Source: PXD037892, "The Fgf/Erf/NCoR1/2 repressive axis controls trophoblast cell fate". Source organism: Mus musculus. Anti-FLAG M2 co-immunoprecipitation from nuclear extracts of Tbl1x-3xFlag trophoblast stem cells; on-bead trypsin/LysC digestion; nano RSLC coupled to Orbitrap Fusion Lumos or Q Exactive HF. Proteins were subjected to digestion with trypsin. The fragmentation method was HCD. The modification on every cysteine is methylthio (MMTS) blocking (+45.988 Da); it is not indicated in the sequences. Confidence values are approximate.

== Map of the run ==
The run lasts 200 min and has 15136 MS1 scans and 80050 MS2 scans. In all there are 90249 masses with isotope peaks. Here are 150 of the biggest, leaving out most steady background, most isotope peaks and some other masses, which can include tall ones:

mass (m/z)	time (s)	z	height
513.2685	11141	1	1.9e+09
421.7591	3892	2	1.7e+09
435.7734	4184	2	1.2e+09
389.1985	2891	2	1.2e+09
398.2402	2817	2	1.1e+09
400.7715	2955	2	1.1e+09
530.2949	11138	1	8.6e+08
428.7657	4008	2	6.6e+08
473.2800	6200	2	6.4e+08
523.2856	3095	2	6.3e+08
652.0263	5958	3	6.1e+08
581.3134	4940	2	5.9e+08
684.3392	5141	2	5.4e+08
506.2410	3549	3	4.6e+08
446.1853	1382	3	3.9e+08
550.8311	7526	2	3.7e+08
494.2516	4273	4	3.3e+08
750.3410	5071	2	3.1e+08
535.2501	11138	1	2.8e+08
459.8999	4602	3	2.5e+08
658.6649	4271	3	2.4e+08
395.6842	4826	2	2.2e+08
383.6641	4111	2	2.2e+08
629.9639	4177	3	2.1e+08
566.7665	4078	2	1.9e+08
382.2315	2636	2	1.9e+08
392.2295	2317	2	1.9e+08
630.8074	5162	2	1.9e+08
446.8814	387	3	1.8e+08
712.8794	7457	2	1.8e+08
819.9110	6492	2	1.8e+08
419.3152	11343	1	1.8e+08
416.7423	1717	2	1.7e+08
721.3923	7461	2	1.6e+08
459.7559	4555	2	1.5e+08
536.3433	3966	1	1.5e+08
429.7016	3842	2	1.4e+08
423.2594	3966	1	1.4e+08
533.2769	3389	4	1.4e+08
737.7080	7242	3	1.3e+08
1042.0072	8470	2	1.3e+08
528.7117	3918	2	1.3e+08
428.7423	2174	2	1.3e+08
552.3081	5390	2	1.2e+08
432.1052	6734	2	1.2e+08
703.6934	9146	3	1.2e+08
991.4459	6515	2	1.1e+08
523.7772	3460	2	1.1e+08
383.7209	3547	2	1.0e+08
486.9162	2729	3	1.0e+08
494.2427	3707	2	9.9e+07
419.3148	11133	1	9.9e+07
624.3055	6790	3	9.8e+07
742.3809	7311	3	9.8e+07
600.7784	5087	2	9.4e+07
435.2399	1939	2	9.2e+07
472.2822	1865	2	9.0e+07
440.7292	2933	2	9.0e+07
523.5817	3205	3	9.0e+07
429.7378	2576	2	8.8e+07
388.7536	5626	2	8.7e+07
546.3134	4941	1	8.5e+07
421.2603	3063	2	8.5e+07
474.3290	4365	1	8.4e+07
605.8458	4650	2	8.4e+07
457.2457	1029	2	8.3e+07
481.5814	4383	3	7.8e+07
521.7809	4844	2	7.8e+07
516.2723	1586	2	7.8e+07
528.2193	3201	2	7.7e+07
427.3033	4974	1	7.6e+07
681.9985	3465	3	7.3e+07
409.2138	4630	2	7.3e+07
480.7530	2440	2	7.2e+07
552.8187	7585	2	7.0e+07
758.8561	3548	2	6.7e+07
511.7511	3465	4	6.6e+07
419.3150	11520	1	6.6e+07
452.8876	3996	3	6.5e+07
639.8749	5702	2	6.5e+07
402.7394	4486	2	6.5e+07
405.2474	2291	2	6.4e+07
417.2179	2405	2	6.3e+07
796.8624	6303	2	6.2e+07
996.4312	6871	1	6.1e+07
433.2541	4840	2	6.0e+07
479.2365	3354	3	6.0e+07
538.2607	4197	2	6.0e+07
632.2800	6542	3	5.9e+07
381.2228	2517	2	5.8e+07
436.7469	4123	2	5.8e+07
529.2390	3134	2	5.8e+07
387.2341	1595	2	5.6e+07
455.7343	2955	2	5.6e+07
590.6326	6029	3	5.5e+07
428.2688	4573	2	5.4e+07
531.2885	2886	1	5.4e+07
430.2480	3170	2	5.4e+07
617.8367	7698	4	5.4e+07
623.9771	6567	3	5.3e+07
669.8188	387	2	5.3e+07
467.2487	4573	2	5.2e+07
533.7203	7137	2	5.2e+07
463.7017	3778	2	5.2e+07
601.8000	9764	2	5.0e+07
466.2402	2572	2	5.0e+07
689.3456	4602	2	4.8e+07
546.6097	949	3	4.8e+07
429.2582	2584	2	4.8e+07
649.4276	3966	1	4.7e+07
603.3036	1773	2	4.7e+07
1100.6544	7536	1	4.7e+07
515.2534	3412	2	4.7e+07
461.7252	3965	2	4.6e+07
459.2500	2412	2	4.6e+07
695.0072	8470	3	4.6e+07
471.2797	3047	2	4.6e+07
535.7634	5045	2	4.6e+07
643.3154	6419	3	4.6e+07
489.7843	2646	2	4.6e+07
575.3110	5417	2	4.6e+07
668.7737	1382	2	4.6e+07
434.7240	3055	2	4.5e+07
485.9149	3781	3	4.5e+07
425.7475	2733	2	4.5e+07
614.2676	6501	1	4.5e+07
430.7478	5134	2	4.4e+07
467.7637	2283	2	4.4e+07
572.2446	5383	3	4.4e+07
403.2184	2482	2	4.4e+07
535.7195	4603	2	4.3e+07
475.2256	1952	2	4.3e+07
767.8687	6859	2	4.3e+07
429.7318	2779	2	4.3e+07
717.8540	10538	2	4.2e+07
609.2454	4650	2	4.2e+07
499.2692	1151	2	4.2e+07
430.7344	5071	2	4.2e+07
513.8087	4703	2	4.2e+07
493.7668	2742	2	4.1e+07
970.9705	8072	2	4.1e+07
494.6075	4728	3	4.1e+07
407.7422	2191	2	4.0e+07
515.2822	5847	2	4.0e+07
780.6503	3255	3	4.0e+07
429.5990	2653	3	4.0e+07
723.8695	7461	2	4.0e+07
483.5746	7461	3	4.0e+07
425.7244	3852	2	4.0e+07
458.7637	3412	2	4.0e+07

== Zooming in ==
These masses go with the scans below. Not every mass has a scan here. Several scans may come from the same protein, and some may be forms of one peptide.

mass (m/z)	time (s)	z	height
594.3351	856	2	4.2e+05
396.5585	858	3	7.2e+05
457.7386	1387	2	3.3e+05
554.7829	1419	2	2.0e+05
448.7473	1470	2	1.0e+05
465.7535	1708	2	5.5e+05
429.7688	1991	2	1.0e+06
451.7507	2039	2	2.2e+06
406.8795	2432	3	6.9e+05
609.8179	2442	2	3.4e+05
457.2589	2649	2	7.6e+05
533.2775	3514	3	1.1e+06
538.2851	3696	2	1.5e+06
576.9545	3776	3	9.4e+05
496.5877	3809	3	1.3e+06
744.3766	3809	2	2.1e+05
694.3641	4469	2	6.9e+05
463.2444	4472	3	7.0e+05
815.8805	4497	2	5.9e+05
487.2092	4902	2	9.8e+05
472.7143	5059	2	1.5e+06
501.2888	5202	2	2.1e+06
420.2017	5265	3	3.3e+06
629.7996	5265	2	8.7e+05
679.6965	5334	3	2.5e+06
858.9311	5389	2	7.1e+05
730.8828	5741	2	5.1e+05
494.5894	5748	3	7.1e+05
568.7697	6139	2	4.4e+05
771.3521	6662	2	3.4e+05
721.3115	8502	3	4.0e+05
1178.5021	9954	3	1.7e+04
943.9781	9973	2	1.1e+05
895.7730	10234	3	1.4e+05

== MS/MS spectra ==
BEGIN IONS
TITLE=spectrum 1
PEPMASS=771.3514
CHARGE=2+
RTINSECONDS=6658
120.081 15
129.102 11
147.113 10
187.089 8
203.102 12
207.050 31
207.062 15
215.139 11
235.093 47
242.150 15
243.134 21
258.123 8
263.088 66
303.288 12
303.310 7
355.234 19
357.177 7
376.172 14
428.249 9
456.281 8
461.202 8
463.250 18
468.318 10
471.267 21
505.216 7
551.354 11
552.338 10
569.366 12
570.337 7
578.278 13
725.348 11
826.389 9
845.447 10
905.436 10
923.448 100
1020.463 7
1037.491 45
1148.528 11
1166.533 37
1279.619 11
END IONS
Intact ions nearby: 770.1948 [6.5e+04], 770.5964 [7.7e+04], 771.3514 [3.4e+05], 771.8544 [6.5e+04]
Peak assignments: immonium F 120.081, y1-H2O+ 129.102, y1+ 147.113, internal-IE-CO 215.139, a2+ 235.093, internal-IE 243.134, b2+ 263.088, internal-IEN 357.177, b3+ 376.172, internal-PTFD 461.202, y4+ 463.250, b4+ 505.216, y5+ 578.278, y6+ 725.348, y7+ 826.389, y8-H2O+ 905.436, y8+ 923.448, y9-NH3+ 1020.463, y9+ 1037.491, y10-H2O+ 1148.528, y10+ 1166.533, y11+ 1279.619
Rank 1: CLIENPTFDSQTK (high)

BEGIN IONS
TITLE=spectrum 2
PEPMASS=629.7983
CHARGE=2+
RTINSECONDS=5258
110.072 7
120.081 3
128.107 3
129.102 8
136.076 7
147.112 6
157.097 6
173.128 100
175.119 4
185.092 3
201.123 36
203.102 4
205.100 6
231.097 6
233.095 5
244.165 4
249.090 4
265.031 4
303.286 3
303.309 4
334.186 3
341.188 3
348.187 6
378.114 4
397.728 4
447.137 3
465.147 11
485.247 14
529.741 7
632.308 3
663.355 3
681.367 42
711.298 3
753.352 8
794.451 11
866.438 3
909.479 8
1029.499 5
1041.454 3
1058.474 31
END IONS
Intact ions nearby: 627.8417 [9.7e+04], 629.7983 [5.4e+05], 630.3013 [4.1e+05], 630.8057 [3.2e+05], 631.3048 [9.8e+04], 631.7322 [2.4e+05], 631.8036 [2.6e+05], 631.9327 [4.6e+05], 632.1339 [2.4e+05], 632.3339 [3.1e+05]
Peak assignments: immonium H 110.072, y1-H2O+ 129.102, y1+ 147.112, a2+ 173.128, b2+ 201.123, internal-CD 265.031, internal-PVH 334.186, y6++ 341.188, y3+ 348.187, internal-ICD 378.114, y7++ 397.728, b4-H2O+ 447.137, b4+ 465.147, y4+ 485.247, y9++ 529.741, y6-H2O+ 663.355, y6+ 681.367, y7+ 794.451, y8+ 909.479, y9-NH3+ 1041.454, y9+ 1058.474
Rank 1: SICDLPVHSNK (high)

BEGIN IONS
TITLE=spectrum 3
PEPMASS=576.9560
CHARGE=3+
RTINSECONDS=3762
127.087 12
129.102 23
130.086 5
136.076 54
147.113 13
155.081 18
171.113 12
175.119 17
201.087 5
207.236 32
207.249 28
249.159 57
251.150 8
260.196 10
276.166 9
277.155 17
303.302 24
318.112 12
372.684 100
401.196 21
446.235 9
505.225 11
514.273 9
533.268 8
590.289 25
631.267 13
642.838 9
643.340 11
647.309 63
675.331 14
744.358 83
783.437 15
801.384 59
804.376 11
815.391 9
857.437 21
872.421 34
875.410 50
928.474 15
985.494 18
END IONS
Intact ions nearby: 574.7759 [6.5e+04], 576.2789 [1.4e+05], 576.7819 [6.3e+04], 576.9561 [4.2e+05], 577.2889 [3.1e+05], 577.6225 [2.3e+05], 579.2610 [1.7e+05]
Peak assignments: internal-GP-CO 127.087, internal-GP 155.081, y1+ 175.119, internal-AE 201.087, y9++ 401.196, y4+ 446.235, y5+ 533.268, y6+ 590.289, b7+ 631.267, y7+ 647.309, b8+ 744.358, y9+ 801.384, b9+ 857.437, y10+ 872.421, b10+ 928.474, b11+ 985.494
Rank 1: GKGDGSELLAGPGGSAAER (high)

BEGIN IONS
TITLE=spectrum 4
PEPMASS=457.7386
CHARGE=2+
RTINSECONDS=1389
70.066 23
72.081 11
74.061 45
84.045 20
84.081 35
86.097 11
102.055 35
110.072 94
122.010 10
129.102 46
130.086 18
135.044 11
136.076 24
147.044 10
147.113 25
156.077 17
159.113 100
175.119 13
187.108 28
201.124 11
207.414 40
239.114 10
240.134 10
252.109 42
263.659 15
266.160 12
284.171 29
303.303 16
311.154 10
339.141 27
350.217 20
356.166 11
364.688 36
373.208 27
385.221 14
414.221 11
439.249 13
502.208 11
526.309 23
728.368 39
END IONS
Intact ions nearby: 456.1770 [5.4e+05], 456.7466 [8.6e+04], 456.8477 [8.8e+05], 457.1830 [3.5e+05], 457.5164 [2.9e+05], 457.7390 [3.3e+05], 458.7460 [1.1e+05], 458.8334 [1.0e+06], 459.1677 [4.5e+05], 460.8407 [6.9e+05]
Peak assignments: immonium V 72.081, immonium T 74.061, immonium L/I 86.097, immonium H 110.072, a2+ 159.113, y1+ 175.119, b2+ 187.108, y4++ 263.659, b6-H2O++ 311.154, y6++ 364.688, y7++ 414.221, y4+ 526.309, y6+ 728.368
Rank 1: SVSDHITR (fairly high)

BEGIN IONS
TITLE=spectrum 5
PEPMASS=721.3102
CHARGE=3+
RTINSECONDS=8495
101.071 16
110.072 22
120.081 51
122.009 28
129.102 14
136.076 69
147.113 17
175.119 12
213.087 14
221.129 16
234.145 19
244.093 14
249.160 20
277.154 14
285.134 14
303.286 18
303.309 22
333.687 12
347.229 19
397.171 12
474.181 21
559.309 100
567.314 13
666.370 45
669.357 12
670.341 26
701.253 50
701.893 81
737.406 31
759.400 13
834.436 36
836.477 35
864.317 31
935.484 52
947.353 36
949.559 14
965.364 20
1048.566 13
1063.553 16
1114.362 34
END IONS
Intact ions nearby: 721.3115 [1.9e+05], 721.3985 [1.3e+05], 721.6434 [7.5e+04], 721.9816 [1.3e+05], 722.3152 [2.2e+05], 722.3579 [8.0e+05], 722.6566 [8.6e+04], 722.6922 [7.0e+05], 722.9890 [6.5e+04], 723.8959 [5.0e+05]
Peak assignments: immonium Q 101.071, immonium H 110.072, immonium F 120.081, y1-H2O+ 129.102, immonium Y 136.076, y1+ 147.113, internal-PD 213.087, y2+ 234.145, b2+ 285.134, y3+ 347.229, b8-H2O++ 474.181, y5+ 559.309, y6-H2O+ 669.357, y6-NH3+ 670.341, b6+ 701.253, y7+ 834.436, b7+ 864.317, y8+ 935.484, b8-H2O+ 947.353, b8+ 965.364, y9+ 1048.566, b9+ 1114.362
Rank 1: HFDGEDYTCITFQPDLSK (high)

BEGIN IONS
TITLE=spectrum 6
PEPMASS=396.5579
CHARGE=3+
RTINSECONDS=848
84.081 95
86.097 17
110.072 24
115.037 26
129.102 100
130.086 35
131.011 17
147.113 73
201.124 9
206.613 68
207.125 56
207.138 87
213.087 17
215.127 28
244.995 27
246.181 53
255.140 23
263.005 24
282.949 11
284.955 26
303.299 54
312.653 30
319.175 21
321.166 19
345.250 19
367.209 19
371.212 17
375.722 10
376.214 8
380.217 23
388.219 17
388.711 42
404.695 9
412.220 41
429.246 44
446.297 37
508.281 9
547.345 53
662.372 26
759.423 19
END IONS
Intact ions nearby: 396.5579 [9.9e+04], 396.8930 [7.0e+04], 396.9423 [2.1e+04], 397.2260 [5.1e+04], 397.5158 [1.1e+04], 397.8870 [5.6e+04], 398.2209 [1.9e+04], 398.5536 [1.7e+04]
Peak assignments: immonium K-NH3 84.081, b2++ 129.102, y1-NH3+ 130.086, y1+ 147.113, internal-TV 201.124, b4-NH3++ 206.613, internal-DP 213.087, b4++ 215.127, y2+ 246.181, b5-NH3++ 255.140, b6-NH3++ 312.653, b6++ 321.166, y3+ 345.250, y7-H2O++ 371.212, y7++ 380.217, b4-NH3+ 412.220, b4+ 429.246, y4+ 446.297, y5+ 547.345, y6+ 662.372, y7+ 759.423
Rank 1: KKGDPDTTVVK (high)

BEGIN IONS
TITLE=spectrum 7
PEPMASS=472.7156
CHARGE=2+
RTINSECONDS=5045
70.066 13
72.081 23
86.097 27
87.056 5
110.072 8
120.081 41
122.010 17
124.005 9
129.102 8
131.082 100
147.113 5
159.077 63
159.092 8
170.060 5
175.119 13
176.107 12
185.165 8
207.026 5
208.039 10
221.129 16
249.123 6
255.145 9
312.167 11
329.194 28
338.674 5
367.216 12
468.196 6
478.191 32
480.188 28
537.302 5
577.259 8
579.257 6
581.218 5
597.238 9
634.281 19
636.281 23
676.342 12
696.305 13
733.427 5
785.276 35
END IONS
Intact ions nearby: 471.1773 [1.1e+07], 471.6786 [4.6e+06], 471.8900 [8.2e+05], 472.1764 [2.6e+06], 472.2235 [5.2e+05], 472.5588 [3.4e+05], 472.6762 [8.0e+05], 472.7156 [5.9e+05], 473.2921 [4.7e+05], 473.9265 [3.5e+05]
Peak assignments: immonium V 72.081, immonium F 120.081, y1-H2O+ 129.102, y1+ 147.113, a2+ 221.129, b2+ 249.123, y4+ 468.196, y5+ 597.238, y6+ 696.305
Rank 1: FTVETACK (high)
Apparently also in the isolation window: SACGVCPGR, 2+, precursor 471.18. Ions: b2+ 159.077, y1+ 175.119, y3+ 329.194, y4+ 478.191, y5+ 577.259, y6+ 634.281

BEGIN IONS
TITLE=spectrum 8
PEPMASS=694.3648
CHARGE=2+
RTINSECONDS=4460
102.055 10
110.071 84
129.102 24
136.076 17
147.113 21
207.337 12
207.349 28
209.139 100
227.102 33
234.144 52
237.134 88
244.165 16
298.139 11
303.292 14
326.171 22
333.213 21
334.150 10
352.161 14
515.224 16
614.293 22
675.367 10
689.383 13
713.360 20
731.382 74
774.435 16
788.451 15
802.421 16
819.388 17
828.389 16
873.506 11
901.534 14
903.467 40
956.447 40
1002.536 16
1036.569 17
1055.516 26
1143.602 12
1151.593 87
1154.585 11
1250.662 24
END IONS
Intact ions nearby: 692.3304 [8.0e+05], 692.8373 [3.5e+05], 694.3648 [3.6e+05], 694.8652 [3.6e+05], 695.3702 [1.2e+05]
Peak assignments: immonium H 110.071, y1-H2O+ 129.102, immonium Y 136.076, y1+ 147.113, a2+ 209.139, y2+ 234.144, b2+ 237.134, y3+ 333.213, b3-H2O+ 334.150, b3+ 352.161, b4+ 515.224, b5+ 614.293, y6+ 675.367, b6+ 713.360, y7+ 774.435, b7+ 828.389, y8+ 873.506, b8+ 956.447, y9+ 1036.569, b9+ 1055.516, y10+ 1151.593, b10+ 1154.585, y11+ 1250.662
Rank 1: HVDYVVDQVVSK (high)

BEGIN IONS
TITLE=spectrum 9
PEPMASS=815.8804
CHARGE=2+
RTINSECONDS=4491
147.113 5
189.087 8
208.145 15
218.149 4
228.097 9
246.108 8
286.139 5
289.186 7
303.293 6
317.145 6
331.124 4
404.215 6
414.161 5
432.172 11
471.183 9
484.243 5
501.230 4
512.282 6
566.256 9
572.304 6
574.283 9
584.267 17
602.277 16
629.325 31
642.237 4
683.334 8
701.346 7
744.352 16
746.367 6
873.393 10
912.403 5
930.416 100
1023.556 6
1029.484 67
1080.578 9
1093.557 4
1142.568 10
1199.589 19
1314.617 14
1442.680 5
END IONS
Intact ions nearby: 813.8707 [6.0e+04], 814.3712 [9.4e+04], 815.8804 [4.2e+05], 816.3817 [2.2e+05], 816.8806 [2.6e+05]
Peak assignments: y1+ 147.113, b2+ 189.087, y2+ 218.149, b3-H2O+ 228.097, b3+ 246.108, internal-DGL 286.139, y3+ 289.186, b4+ 317.145, internal-SGAD 331.124, y4+ 404.215, b5-H2O+ 414.161, b5+ 432.172, b6-H2O+ 471.183, y6+ 572.304, a7+ 574.283, b7-H2O+ 584.267, b7+ 602.277, y7+ 629.325, b8-H2O+ 683.334, b8+ 701.346, y8+ 744.352, y9+ 873.393, y10-H2O+ 912.403, y10+ 930.416, y11+ 1029.484, y12+ 1142.568, y13+ 1199.589, y14+ 1314.617, y16+ 1442.680
Rank 1: TSGADGLVGEDGPADAAK (high)

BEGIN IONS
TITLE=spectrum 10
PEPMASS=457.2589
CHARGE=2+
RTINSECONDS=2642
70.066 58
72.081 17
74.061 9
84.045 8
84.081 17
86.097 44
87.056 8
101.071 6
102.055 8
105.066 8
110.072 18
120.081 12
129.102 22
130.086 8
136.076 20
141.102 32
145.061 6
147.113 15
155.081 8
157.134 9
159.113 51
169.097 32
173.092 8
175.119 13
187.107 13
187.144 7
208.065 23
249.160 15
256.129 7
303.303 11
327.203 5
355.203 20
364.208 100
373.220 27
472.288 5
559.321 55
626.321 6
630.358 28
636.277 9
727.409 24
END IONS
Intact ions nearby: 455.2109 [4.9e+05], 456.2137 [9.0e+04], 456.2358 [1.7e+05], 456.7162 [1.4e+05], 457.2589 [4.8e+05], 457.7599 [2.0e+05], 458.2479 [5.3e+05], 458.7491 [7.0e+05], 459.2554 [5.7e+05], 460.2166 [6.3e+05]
Peak assignments: immonium P 70.066, immonium V 72.081, immonium T 74.061, a2+ 159.113, b2-H2O+ 169.097, y1+ 175.119, b2+ 187.107, internal-PAS 256.129, y7++ 364.208, y3+ 373.220, y4+ 472.288, y5+ 559.321, y6+ 630.358, y7+ 727.409
Rank 1: SVPASVPTR (high)

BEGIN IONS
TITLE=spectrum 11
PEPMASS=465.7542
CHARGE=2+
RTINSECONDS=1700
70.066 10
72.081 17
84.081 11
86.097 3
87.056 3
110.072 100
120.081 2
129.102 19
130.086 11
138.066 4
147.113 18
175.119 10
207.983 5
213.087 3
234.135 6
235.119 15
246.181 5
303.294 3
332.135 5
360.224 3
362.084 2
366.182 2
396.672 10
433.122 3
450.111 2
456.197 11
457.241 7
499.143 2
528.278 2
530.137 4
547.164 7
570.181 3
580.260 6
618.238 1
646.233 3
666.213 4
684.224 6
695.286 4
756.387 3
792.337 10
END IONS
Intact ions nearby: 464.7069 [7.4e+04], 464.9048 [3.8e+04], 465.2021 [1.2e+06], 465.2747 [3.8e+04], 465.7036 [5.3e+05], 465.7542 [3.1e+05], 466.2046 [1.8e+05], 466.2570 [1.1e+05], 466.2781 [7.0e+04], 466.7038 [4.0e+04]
Peak assignments: immonium L/I 86.097, y1+ 175.119, precursor-NH3++ 457.241, b4+ 528.278, b6+ 756.387
Rank 1: RIEEIDR (fairly high)
Apparently also in the isolation window: HPDCANVK, 2+, precursor 465.20. Ions: y1+ 147.113, b2+ 235.119, y2+ 246.181, y3+ 360.224, b4+ 499.143, b5+ 570.181, y5+ 580.260, b6+ 684.224, y6+ 695.286, y7+ 792.337

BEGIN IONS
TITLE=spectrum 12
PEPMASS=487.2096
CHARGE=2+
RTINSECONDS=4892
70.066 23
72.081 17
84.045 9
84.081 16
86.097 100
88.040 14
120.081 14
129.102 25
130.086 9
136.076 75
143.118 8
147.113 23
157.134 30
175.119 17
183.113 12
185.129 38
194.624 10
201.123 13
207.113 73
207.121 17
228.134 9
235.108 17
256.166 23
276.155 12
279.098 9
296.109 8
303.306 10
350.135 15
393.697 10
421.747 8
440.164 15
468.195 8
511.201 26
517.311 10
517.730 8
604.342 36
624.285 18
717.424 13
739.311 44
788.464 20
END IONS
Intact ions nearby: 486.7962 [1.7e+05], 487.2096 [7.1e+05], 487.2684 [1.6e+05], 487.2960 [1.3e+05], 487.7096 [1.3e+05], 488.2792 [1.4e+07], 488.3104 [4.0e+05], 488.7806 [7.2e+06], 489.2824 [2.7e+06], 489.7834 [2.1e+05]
Peak assignments: immonium K-NH3 84.081, immonium L/I 86.097, immonium D 88.040, y1-H2O+ 129.102, y1-NH3+ 130.086, immonium Y 136.076, y1+ 147.113, internal-LA-CO 157.134, internal-LA 185.129, a2+ 207.113, b2+ 235.108, internal-YD 279.098, y2+ 296.109, b3+ 350.135, y4+ 440.164, y5+ 511.201, y6+ 624.285, y7+ 739.311
Rank 1: AYDLAGSCK (high)

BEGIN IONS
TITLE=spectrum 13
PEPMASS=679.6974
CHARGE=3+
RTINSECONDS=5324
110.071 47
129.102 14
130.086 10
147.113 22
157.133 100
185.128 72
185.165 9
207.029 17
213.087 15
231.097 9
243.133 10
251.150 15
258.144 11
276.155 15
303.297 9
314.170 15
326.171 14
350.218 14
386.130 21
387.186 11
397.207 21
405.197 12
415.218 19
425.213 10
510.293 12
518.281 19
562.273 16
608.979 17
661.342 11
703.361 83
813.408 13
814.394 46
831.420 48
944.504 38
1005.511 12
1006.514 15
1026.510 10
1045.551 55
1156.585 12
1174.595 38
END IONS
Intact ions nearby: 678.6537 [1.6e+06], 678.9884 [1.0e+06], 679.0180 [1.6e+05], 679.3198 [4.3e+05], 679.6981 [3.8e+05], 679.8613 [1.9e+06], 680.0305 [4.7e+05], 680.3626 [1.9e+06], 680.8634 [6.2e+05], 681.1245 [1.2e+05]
Peak assignments: immonium H 110.071, y1-H2O+ 129.102, y1-NH3+ 130.086, y1+ 147.113, a2+ 185.165, internal-SAV 258.144, b3+ 350.218, y17+++ 608.979, b13++ 703.361, y10+ 1026.510
Rank 1: VIHLSNLPHSGYSDSAVLK (low)
Apparently also in the isolation window: CVHIWNTQSGSLVHSYR, 3+, precursor 678.32. Ions: b3+ 386.130, y3+ 425.213, y4+ 562.273, y5+ 661.342, y9+ 1005.511

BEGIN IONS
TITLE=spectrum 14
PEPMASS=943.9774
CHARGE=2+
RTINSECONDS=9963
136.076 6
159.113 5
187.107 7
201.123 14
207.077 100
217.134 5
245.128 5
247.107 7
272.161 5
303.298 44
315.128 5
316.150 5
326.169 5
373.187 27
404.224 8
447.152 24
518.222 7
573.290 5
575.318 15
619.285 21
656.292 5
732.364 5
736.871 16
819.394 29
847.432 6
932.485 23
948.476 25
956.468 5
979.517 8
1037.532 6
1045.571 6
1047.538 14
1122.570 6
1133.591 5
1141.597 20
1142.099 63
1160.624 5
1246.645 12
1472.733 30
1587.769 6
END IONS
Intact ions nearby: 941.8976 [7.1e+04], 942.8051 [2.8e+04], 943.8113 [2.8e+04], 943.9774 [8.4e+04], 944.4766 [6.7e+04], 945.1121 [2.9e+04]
Peak assignments: a2+ 159.113, b2+ 187.107, internal-SID 316.150, internal-IDP 326.169, y5+ 619.285, y6+ 732.364, y13++ 736.871, y7+ 819.394, y8+ 932.485, y9+ 1045.571, y10-H2O+ 1141.597, y11+ 1246.645, y13+ 1472.733, y14+ 1587.769
Rank 1: VSIDPESNIISIWNN(deam)GK (medium); else VSIDPESNIISIWN(deam)NGK (very low)

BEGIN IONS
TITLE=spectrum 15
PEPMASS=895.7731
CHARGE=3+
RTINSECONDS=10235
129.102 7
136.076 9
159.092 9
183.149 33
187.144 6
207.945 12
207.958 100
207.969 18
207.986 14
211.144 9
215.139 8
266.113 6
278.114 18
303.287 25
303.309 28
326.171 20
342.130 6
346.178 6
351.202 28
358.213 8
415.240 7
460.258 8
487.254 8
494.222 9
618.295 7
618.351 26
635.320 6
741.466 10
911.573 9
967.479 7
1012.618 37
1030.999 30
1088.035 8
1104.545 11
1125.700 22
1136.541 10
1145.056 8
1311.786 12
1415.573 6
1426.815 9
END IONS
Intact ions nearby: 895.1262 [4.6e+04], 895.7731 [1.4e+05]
Peak assignments: y1-H2O+ 129.102, immonium W 159.092, b3-H2O+ 266.113, internal-PID 326.171, b5-H2O+ 494.222, y6+ 741.466, y8+ 911.573, y9+ 1012.618, y18++ 1030.999, y10+ 1125.700, y20-NH3++ 1136.541, y20++ 1145.056, y11+ 1311.786, y12+ 1426.815
Rank 1: EGPIDLGACNQDDWITAVRPVIEK (fairly high)

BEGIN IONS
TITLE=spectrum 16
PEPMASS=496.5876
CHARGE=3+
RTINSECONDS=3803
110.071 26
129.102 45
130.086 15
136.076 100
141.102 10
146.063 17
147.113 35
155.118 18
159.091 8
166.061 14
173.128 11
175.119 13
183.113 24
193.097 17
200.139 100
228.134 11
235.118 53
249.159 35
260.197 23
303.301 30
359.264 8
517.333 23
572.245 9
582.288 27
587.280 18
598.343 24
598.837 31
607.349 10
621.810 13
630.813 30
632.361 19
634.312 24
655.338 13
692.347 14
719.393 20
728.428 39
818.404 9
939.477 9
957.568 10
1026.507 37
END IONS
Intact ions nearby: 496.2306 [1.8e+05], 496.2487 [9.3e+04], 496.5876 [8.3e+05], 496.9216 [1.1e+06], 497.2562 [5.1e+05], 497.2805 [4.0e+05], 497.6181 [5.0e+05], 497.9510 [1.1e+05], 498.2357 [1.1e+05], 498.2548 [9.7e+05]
Peak assignments: immonium H 110.071, y1-H2O+ 129.102, y1-NH3+ 130.086, immonium Y 136.076, y1+ 147.113, a2+ 200.139, b2+ 228.134, internal-PH 235.118, y2+ 260.197, y3+ 359.264, y5+ 517.333, y11++ 582.288, y12-H2O++ 621.810, y12++ 630.813, y6+ 632.361, y7+ 719.393, y9+ 939.477, y10+ 1026.507
Rank 1: NLPHSGYSDSAVLK (high)

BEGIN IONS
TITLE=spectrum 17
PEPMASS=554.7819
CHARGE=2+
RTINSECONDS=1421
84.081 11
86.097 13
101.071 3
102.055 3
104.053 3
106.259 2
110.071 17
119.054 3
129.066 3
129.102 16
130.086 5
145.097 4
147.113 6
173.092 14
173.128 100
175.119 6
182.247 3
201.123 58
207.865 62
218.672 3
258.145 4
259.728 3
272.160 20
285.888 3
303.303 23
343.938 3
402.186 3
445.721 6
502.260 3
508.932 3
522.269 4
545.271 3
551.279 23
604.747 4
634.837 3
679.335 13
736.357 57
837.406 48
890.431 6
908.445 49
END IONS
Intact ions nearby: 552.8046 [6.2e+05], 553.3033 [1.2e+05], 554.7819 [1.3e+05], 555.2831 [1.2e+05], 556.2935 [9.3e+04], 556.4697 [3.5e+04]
Peak assignments: immonium L/I 86.097, immonium Q 101.071, internal-AT-CO 145.097, internal-AT 173.092, a2+ 173.128, y1+ 175.119, b2+ 201.123, b3+ 272.160, y9-H2O++ 445.721, y10-H2O++ 502.260, y5+ 551.279, y6+ 679.335, y7+ 736.357, y8+ 837.406, y9-H2O+ 890.431, y9+ 908.445
Rank 1: SLATGQSTTSR (high)

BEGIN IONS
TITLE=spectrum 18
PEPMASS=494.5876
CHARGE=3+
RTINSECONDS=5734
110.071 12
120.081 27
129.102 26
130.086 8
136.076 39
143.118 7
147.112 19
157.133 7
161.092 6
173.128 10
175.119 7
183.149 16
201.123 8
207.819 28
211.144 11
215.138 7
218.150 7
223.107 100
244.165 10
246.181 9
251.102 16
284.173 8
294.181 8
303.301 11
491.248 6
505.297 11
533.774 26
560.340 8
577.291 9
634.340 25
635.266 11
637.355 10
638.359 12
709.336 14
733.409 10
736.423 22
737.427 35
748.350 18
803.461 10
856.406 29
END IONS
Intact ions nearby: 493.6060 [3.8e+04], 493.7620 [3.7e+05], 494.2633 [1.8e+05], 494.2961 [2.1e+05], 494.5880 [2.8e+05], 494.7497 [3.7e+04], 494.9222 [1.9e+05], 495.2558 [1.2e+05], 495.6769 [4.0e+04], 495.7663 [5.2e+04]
Peak assignments: immonium F 120.081, y1-H2O+ 129.102, y1-NH3+ 130.086, y1+ 147.112, y2+ 244.165, y9++ 533.774, y5+ 560.340, y10++ 577.291, y6+ 709.336, y7+ 856.406
Rank 1: GGLTSPIFCSTKPK (high)

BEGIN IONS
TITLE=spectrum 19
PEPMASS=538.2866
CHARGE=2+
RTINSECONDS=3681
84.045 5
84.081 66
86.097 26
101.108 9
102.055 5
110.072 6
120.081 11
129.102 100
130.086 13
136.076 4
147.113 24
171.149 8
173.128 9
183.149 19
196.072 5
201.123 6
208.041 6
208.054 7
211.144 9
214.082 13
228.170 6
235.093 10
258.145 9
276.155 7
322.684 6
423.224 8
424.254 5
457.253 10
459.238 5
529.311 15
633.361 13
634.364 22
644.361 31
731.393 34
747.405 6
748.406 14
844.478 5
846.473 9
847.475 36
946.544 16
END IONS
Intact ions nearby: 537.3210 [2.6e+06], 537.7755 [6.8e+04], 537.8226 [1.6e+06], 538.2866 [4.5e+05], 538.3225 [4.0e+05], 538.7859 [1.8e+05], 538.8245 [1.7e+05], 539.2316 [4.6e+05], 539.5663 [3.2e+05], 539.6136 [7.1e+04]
Peak assignments: immonium E-H2O 84.045, immonium K-NH3 84.081, immonium L/I 86.097, immonium K 101.108, immonium E 102.055, y1-H2O+ 129.102, y1-NH3+ 130.086, y1+ 147.113, b3-H2O+ 214.082, y6++ 322.684, y9-H2O++ 457.253, y6+ 644.361, y7+ 731.393, y8+ 844.478
Rank 1: GSSLSPASELK (fairly high)

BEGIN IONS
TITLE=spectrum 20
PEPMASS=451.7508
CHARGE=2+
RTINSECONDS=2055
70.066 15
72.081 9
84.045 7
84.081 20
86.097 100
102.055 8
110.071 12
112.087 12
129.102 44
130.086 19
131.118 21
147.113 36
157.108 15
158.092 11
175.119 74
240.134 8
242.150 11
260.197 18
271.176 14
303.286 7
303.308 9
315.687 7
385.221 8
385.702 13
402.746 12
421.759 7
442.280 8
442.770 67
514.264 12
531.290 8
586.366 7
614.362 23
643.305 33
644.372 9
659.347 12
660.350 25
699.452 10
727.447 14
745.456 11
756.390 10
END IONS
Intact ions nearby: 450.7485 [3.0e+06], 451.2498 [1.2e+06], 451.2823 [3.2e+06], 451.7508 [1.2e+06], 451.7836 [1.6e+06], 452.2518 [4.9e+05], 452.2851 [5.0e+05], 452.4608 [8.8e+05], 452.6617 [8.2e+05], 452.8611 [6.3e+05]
Peak assignments: immonium E-H2O 84.045, immonium K-NH3 84.081, immonium L/I 86.097, immonium E 102.055, immonium R-NH3 112.087, y1-H2O+ 129.102, y1-NH3+ 130.086, y1+ 147.113, y2+ 260.197, b3+ 385.221, b4+ 514.264, b5+ 643.305, b6+ 756.390
Rank 1: RLDEELK (fairly high)

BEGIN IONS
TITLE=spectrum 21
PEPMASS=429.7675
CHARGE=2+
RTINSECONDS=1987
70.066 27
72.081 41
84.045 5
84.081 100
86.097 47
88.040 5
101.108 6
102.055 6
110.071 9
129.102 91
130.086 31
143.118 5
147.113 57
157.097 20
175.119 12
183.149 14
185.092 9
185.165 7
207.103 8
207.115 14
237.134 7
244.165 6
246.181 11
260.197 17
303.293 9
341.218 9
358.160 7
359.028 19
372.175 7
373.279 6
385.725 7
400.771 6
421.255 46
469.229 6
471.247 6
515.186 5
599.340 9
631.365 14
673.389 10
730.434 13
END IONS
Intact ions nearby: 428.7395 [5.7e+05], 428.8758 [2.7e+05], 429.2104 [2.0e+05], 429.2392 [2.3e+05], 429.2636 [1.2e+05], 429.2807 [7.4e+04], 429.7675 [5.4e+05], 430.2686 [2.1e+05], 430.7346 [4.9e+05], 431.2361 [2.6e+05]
Peak assignments: immonium V 72.081, immonium E-H2O 84.045, immonium K-NH3 84.081, immonium L/I 86.097, a1+ 101.108, immonium E 102.055, y1-H2O+ 129.102, y1-NH3+ 130.086, y1+ 147.113, y2+ 260.197, internal-VEE 358.160, internal-EEI 372.175, y3+ 373.279, precursor-NH3++ 421.255, b4-NH3+ 469.229, internal-VEEI 471.247, b5+ 599.340, y5+ 631.365, y6+ 730.434
Rank 1: KVEEILK (low); else KVEELIK (low)

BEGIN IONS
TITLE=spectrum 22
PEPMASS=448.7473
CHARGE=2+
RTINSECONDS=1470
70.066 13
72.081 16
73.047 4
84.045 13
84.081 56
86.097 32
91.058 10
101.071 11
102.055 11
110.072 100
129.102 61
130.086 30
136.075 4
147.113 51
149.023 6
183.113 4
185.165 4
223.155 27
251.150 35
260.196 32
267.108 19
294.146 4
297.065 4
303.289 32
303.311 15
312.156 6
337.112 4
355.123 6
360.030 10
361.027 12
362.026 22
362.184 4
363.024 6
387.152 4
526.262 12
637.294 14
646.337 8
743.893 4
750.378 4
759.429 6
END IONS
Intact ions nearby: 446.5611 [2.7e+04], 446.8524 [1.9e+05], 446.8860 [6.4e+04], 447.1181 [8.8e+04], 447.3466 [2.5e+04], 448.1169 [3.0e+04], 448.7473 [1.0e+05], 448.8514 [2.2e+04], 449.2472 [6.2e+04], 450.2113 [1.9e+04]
Peak assignments: immonium E-H2O 84.045, immonium K-NH3 84.081, immonium L/I 86.097, immonium Q 101.071, immonium E 102.055, immonium H 110.072, y1-H2O+ 129.102, y1-NH3+ 130.086, y1+ 147.113, a2+ 223.155, b2+ 251.150, y2+ 260.196, b3-H2O+ 362.184, internal-EEQ 387.152, b5+ 637.294, y5+ 646.337, b6+ 750.378, y6+ 759.429
Rank 1: HLEEQLK (high)

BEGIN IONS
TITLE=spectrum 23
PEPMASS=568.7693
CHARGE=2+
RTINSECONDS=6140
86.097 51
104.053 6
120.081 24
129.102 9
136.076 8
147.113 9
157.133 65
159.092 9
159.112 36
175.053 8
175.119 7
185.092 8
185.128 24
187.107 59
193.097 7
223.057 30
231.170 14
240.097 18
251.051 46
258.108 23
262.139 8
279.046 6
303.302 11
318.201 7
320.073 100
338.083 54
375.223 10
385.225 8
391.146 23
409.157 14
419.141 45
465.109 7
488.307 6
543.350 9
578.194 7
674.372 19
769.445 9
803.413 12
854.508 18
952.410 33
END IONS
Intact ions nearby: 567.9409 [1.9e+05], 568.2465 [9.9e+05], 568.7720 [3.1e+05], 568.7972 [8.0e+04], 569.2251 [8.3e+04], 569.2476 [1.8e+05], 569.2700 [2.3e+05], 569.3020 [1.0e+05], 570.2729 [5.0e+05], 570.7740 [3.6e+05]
Peak assignments: immonium L/I 86.097, y1-H2O+ 129.102, y1+ 147.113, a2+ 157.133, b2+ 185.128, y2+ 262.139, y3+ 375.223, internal-CEGE 465.109, y4+ 488.307, y6+ 674.372, y7+ 803.413, y8+ 952.410
Rank 1: ALCEGEIIDK (high)

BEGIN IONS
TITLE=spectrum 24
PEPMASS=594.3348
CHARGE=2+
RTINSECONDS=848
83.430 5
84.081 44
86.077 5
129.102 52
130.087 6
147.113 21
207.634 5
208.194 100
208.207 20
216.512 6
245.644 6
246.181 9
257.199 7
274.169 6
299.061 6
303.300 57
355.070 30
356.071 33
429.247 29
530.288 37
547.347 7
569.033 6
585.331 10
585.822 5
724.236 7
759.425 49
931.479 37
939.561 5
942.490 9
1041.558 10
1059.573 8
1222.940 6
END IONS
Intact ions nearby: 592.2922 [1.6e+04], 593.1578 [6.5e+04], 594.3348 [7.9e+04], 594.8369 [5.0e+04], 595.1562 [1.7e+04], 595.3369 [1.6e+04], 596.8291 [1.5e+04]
The same neutral mass as scan 6, at another charge and at about the same time. The peaks in common include scan 6's b4+, y1+, y2+, y5+ and y7+.
Peak assignments: immonium K-NH3 84.081, y1-H2O+ 129.102, y1-NH3+ 130.087, y1+ 147.113, y2+ 246.181, b2+ 257.199, b4+ 429.247, y10++ 530.288, y5+ 547.347, precursor-H2O++ 585.331, precursor-NH3++ 585.822, y7+ 759.425, y9+ 931.479, b9+ 942.490, b10+ 1041.558, y10+ 1059.573
Rank 1: KKGDPDTTVVK (high)

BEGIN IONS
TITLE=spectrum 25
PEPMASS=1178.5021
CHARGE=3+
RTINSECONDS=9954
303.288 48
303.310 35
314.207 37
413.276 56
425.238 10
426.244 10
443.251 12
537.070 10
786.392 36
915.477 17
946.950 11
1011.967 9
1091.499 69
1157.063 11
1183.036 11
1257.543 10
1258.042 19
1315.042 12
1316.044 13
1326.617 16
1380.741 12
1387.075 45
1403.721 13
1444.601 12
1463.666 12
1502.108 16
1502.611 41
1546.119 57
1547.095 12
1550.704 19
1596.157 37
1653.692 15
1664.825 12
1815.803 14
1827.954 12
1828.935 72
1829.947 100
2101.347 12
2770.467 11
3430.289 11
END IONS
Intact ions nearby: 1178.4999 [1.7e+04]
Peak assignments: a3+ 314.207, b4-H2O+ 425.238, b4+ 443.251, y22++ 1183.036, y23++ 1257.543, y23++ M+1 1258.042, y24++ 1315.042, y12+ 1326.617, y26++ 1387.075, y27++ 1444.601, y13+ 1463.666, y28++ 1502.108, y28++ M+1 1502.611, y14+ 1550.704, y30++ 1596.157
Rank 1: EVITSDDGSDCGDATELDISHSFSGSLDELSER with an M+1 precursor (fairly high)

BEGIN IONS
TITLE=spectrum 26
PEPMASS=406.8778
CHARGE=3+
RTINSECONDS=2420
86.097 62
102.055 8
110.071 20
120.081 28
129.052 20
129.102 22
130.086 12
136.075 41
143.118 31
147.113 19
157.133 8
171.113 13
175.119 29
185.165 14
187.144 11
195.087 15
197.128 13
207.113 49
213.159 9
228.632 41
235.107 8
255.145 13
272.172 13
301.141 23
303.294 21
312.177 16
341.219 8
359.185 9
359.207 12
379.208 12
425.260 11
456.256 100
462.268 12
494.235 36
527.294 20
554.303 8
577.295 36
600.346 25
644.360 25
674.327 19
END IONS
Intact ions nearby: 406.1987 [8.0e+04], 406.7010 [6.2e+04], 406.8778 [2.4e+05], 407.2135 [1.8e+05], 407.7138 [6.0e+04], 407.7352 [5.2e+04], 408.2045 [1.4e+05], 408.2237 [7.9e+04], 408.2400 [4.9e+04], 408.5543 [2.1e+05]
Peak assignments: immonium L/I 86.097, immonium E 102.055, immonium H 110.071, internal-GL-CO 143.118, internal-GL 171.113, y1+ 175.119, b2+ 195.087, y4++ 228.632, y2-NH3+ 255.145, y2+ 272.172, y3+ 359.207, y4+ 456.256, b5+ 494.235, y5+ 527.294, b7-H2O+ 674.327
Rank 1: GHGLEPTAPSPR (high)

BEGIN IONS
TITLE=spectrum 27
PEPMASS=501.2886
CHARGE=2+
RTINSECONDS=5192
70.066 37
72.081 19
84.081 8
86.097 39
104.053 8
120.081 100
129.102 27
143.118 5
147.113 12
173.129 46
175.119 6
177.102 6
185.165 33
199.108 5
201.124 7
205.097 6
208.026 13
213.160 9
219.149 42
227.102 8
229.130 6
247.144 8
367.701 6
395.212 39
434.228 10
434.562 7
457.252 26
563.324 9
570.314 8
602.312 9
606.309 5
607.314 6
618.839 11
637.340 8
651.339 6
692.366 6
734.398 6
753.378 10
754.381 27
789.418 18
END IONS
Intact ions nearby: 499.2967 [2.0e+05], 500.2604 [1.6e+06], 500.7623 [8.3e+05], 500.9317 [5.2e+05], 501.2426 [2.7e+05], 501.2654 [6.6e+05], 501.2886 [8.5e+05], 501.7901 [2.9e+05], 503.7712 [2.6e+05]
Peak assignments: immonium P 70.066, immonium V 72.081, immonium K-NH3 84.081, immonium L/I 86.097, immonium M 104.053, y1-H2O+ 129.102, y1+ 147.113, a2+ 185.165, b2+ 213.160, y7++ 395.212, y5+ 563.324, y6+ 692.366, y7+ 789.418
Rank 1: IVPEITAMK (high)

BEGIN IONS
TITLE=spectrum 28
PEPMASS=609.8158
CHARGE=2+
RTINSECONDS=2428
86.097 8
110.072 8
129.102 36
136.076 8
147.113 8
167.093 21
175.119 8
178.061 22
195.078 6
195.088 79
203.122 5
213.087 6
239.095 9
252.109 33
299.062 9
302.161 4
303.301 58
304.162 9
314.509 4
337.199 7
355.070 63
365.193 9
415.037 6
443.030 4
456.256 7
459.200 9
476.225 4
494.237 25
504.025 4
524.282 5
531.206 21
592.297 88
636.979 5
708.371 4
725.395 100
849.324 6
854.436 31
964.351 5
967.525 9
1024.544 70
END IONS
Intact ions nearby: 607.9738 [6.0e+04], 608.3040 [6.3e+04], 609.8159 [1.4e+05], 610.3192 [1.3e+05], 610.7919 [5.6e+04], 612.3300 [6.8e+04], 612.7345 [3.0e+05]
Same neutral mass as scan 26, in a different charge state and at about the same time. The peaks in common include scan 26's b2+, b5+, y1+ and y4+.
Peak assignments: immonium L/I 86.097, immonium H 110.072, a2+ 167.093, y1+ 175.119, b2+ 195.088, b3+ 252.109, a4+ 337.199, b4+ 365.193, y4+ 456.256, b5-H2O+ 476.225, b5+ 494.237, y7-NH3+ 708.371, y7+ 725.395, y8+ 854.436, y9+ 967.525, y10+ 1024.544
Rank 1: GHGLEPTAPSPR (high)

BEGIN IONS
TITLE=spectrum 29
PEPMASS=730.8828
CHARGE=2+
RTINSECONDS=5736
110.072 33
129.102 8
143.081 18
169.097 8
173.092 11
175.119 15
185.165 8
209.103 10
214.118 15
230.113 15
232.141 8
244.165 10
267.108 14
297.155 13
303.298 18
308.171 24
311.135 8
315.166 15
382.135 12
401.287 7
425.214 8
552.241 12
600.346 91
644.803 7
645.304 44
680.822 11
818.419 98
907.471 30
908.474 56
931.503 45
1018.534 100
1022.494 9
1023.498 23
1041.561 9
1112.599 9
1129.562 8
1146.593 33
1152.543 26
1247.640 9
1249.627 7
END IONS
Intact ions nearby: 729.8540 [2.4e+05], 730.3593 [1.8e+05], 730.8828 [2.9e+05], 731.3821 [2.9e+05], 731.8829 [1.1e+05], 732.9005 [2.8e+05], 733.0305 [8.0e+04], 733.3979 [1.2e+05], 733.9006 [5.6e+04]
Peak assignments: b2+ 143.081, internal-PA 169.097, internal-AT 173.092, y1+ 175.119, b3+ 214.118, internal-TQ 230.113, y2+ 232.141, b4-H2O+ 297.155, b4+ 315.166, b5-H2O+ 425.214, y6+ 600.346, y8+ 818.419, y9+ 931.503, y10+ 1018.534, y11-NH3+ 1129.562, y11+ 1146.593, y12+ 1247.640
Rank 1: AAATQSLSMPASLGR (high)

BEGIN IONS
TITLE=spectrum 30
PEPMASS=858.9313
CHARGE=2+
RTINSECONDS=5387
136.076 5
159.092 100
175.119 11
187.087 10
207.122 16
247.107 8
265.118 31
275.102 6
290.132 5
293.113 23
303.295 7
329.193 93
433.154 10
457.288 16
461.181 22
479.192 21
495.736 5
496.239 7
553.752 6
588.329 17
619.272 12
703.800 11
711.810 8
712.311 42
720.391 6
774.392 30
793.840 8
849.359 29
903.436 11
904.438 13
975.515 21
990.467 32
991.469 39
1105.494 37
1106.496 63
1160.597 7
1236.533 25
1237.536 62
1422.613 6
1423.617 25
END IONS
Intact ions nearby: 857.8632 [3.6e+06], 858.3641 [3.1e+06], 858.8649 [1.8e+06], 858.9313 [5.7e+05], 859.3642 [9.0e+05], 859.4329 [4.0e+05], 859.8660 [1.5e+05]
Peak assignments: immonium Y 136.076, y6+ 720.391, y9+ 975.515, y12+ 1160.597
Rank 1: GLGGSGGAGGAPGTPYELAK (low)
Apparently also in the isolation window: EYWMDSEGEMKPGR, 2+, precursor 857.86. Ions: y1+ 175.119, b2+ 293.113, y3+ 329.193, y4+ 457.288, b3+ 479.192, y5+ 588.329, y7+ 774.392, y8+ 903.436, y9+ 990.467, y10+ 1105.494, y11+ 1236.533, y12+ 1422.613

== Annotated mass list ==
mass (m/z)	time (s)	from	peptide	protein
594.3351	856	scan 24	KKGDPDTTVVK	Top2b
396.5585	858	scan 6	KKGDPDTTVVK	Top2b
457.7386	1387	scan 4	SVSDHITR	Smc5
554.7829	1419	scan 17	SLATGQSTTSR	Prr12
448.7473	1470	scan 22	HLEEQLK	Smc5
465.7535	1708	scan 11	RIEEIDR	Smc5
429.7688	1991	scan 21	KVEEILK (I or L uncertain)	Top2b (or a close relative)
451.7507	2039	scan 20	RLDEELK	Prr12
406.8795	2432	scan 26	GHGLEPTAPSPR	Prr12
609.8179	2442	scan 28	GHGLEPTAPSPR	Prr12
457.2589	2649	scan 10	SVPASVPTR	Prr12
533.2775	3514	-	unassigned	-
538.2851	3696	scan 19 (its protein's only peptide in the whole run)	GSSLSPASELK	Sfmbt2 (rests on one peptide)
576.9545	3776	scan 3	GKGDGSELLAGPGGSAAER	Prr12
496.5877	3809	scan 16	NLPHSGYSDSAVLK	Matr3
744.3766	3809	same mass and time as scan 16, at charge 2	NLPHSGYSDSAVLK	Matr3
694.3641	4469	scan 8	HVDYVVDQVVSK	Top2b
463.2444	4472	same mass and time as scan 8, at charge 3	HVDYVVDQVVSK	Top2b
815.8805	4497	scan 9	TSGADGLVGEDGPADAAK	Prr12
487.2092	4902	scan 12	AYDLAGSCK	Top2b
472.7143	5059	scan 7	FTVETACK	Top2b
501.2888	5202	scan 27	IVPEITAMK	Top2b
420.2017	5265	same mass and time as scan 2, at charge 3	SICDLPVHSNK	Matr3
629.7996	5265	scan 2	SICDLPVHSNK	Matr3
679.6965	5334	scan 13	VIHLSNLPHSGYSDSAVLK (uncertain)	Matr3, if the peptide is right
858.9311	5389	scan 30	GLGGSGGAGGAPGTPYELAK (uncertain)	Prr12, if the peptide is right
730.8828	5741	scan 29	AAATQSLSMPASLGR	Matr3
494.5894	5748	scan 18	GGLTSPIFCSTKPK	Prr12
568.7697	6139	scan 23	ALCEGEIIDK	Smc5
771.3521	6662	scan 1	CLIENPTFDSQTK	Top2b
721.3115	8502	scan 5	HFDGEDYTCITFQPDLSK	Top2b
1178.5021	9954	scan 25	EVITSDDGSDCGDATELDISHSFSGSLDELSER with an M+1 precursor	Fga
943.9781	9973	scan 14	VSIDPESNIISIWNN(deam)GK (site uncertain)	Top2b
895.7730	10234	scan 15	EGPIDLGACNQDDWITAVRPVIEK	Uchl5

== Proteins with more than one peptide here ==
- Scans 1, 5, 6, 7, 8, 12, 14, 21, 24 and 27: 9 peptides of DNA topoisomerase 2-beta (Top2b, Q64511). These scans cover residues 116-132, 186-193, 217-234, 252-260, 334-345, 375-387, 1146-1152, 1230-1238 and 1249-1259 of its 1612 residues. 1 of the peptides could also come from a close relative.
- Scans 2, 16 and 29: 3 peptides of Matrin-3 (Matr3, Q8K310). These scans cover residues 30-44, 294-304 and 502-515 of its 846 residues. Scan 13 may belong here too.
- Scans 3, 9, 10, 17, 18, 20, 26 and 28: 7 peptides of Proline-rich protein 12 (Prr12, E9PYL2). These scans cover residues 614-632, 652-669, 850-861, 1050-1063, 1303-1311, 1356-1362 and 1769-1779 of its 2035 residues. Scan 30 may belong here too.
- Scans 4, 11, 22 and 23: 4 peptides of Structural maintenance of chromosomes protein 5 (Smc5, Q8CG46). These scans cover residues 309-315, 415-424, 437-444 and 654-660 of its 1101 residues.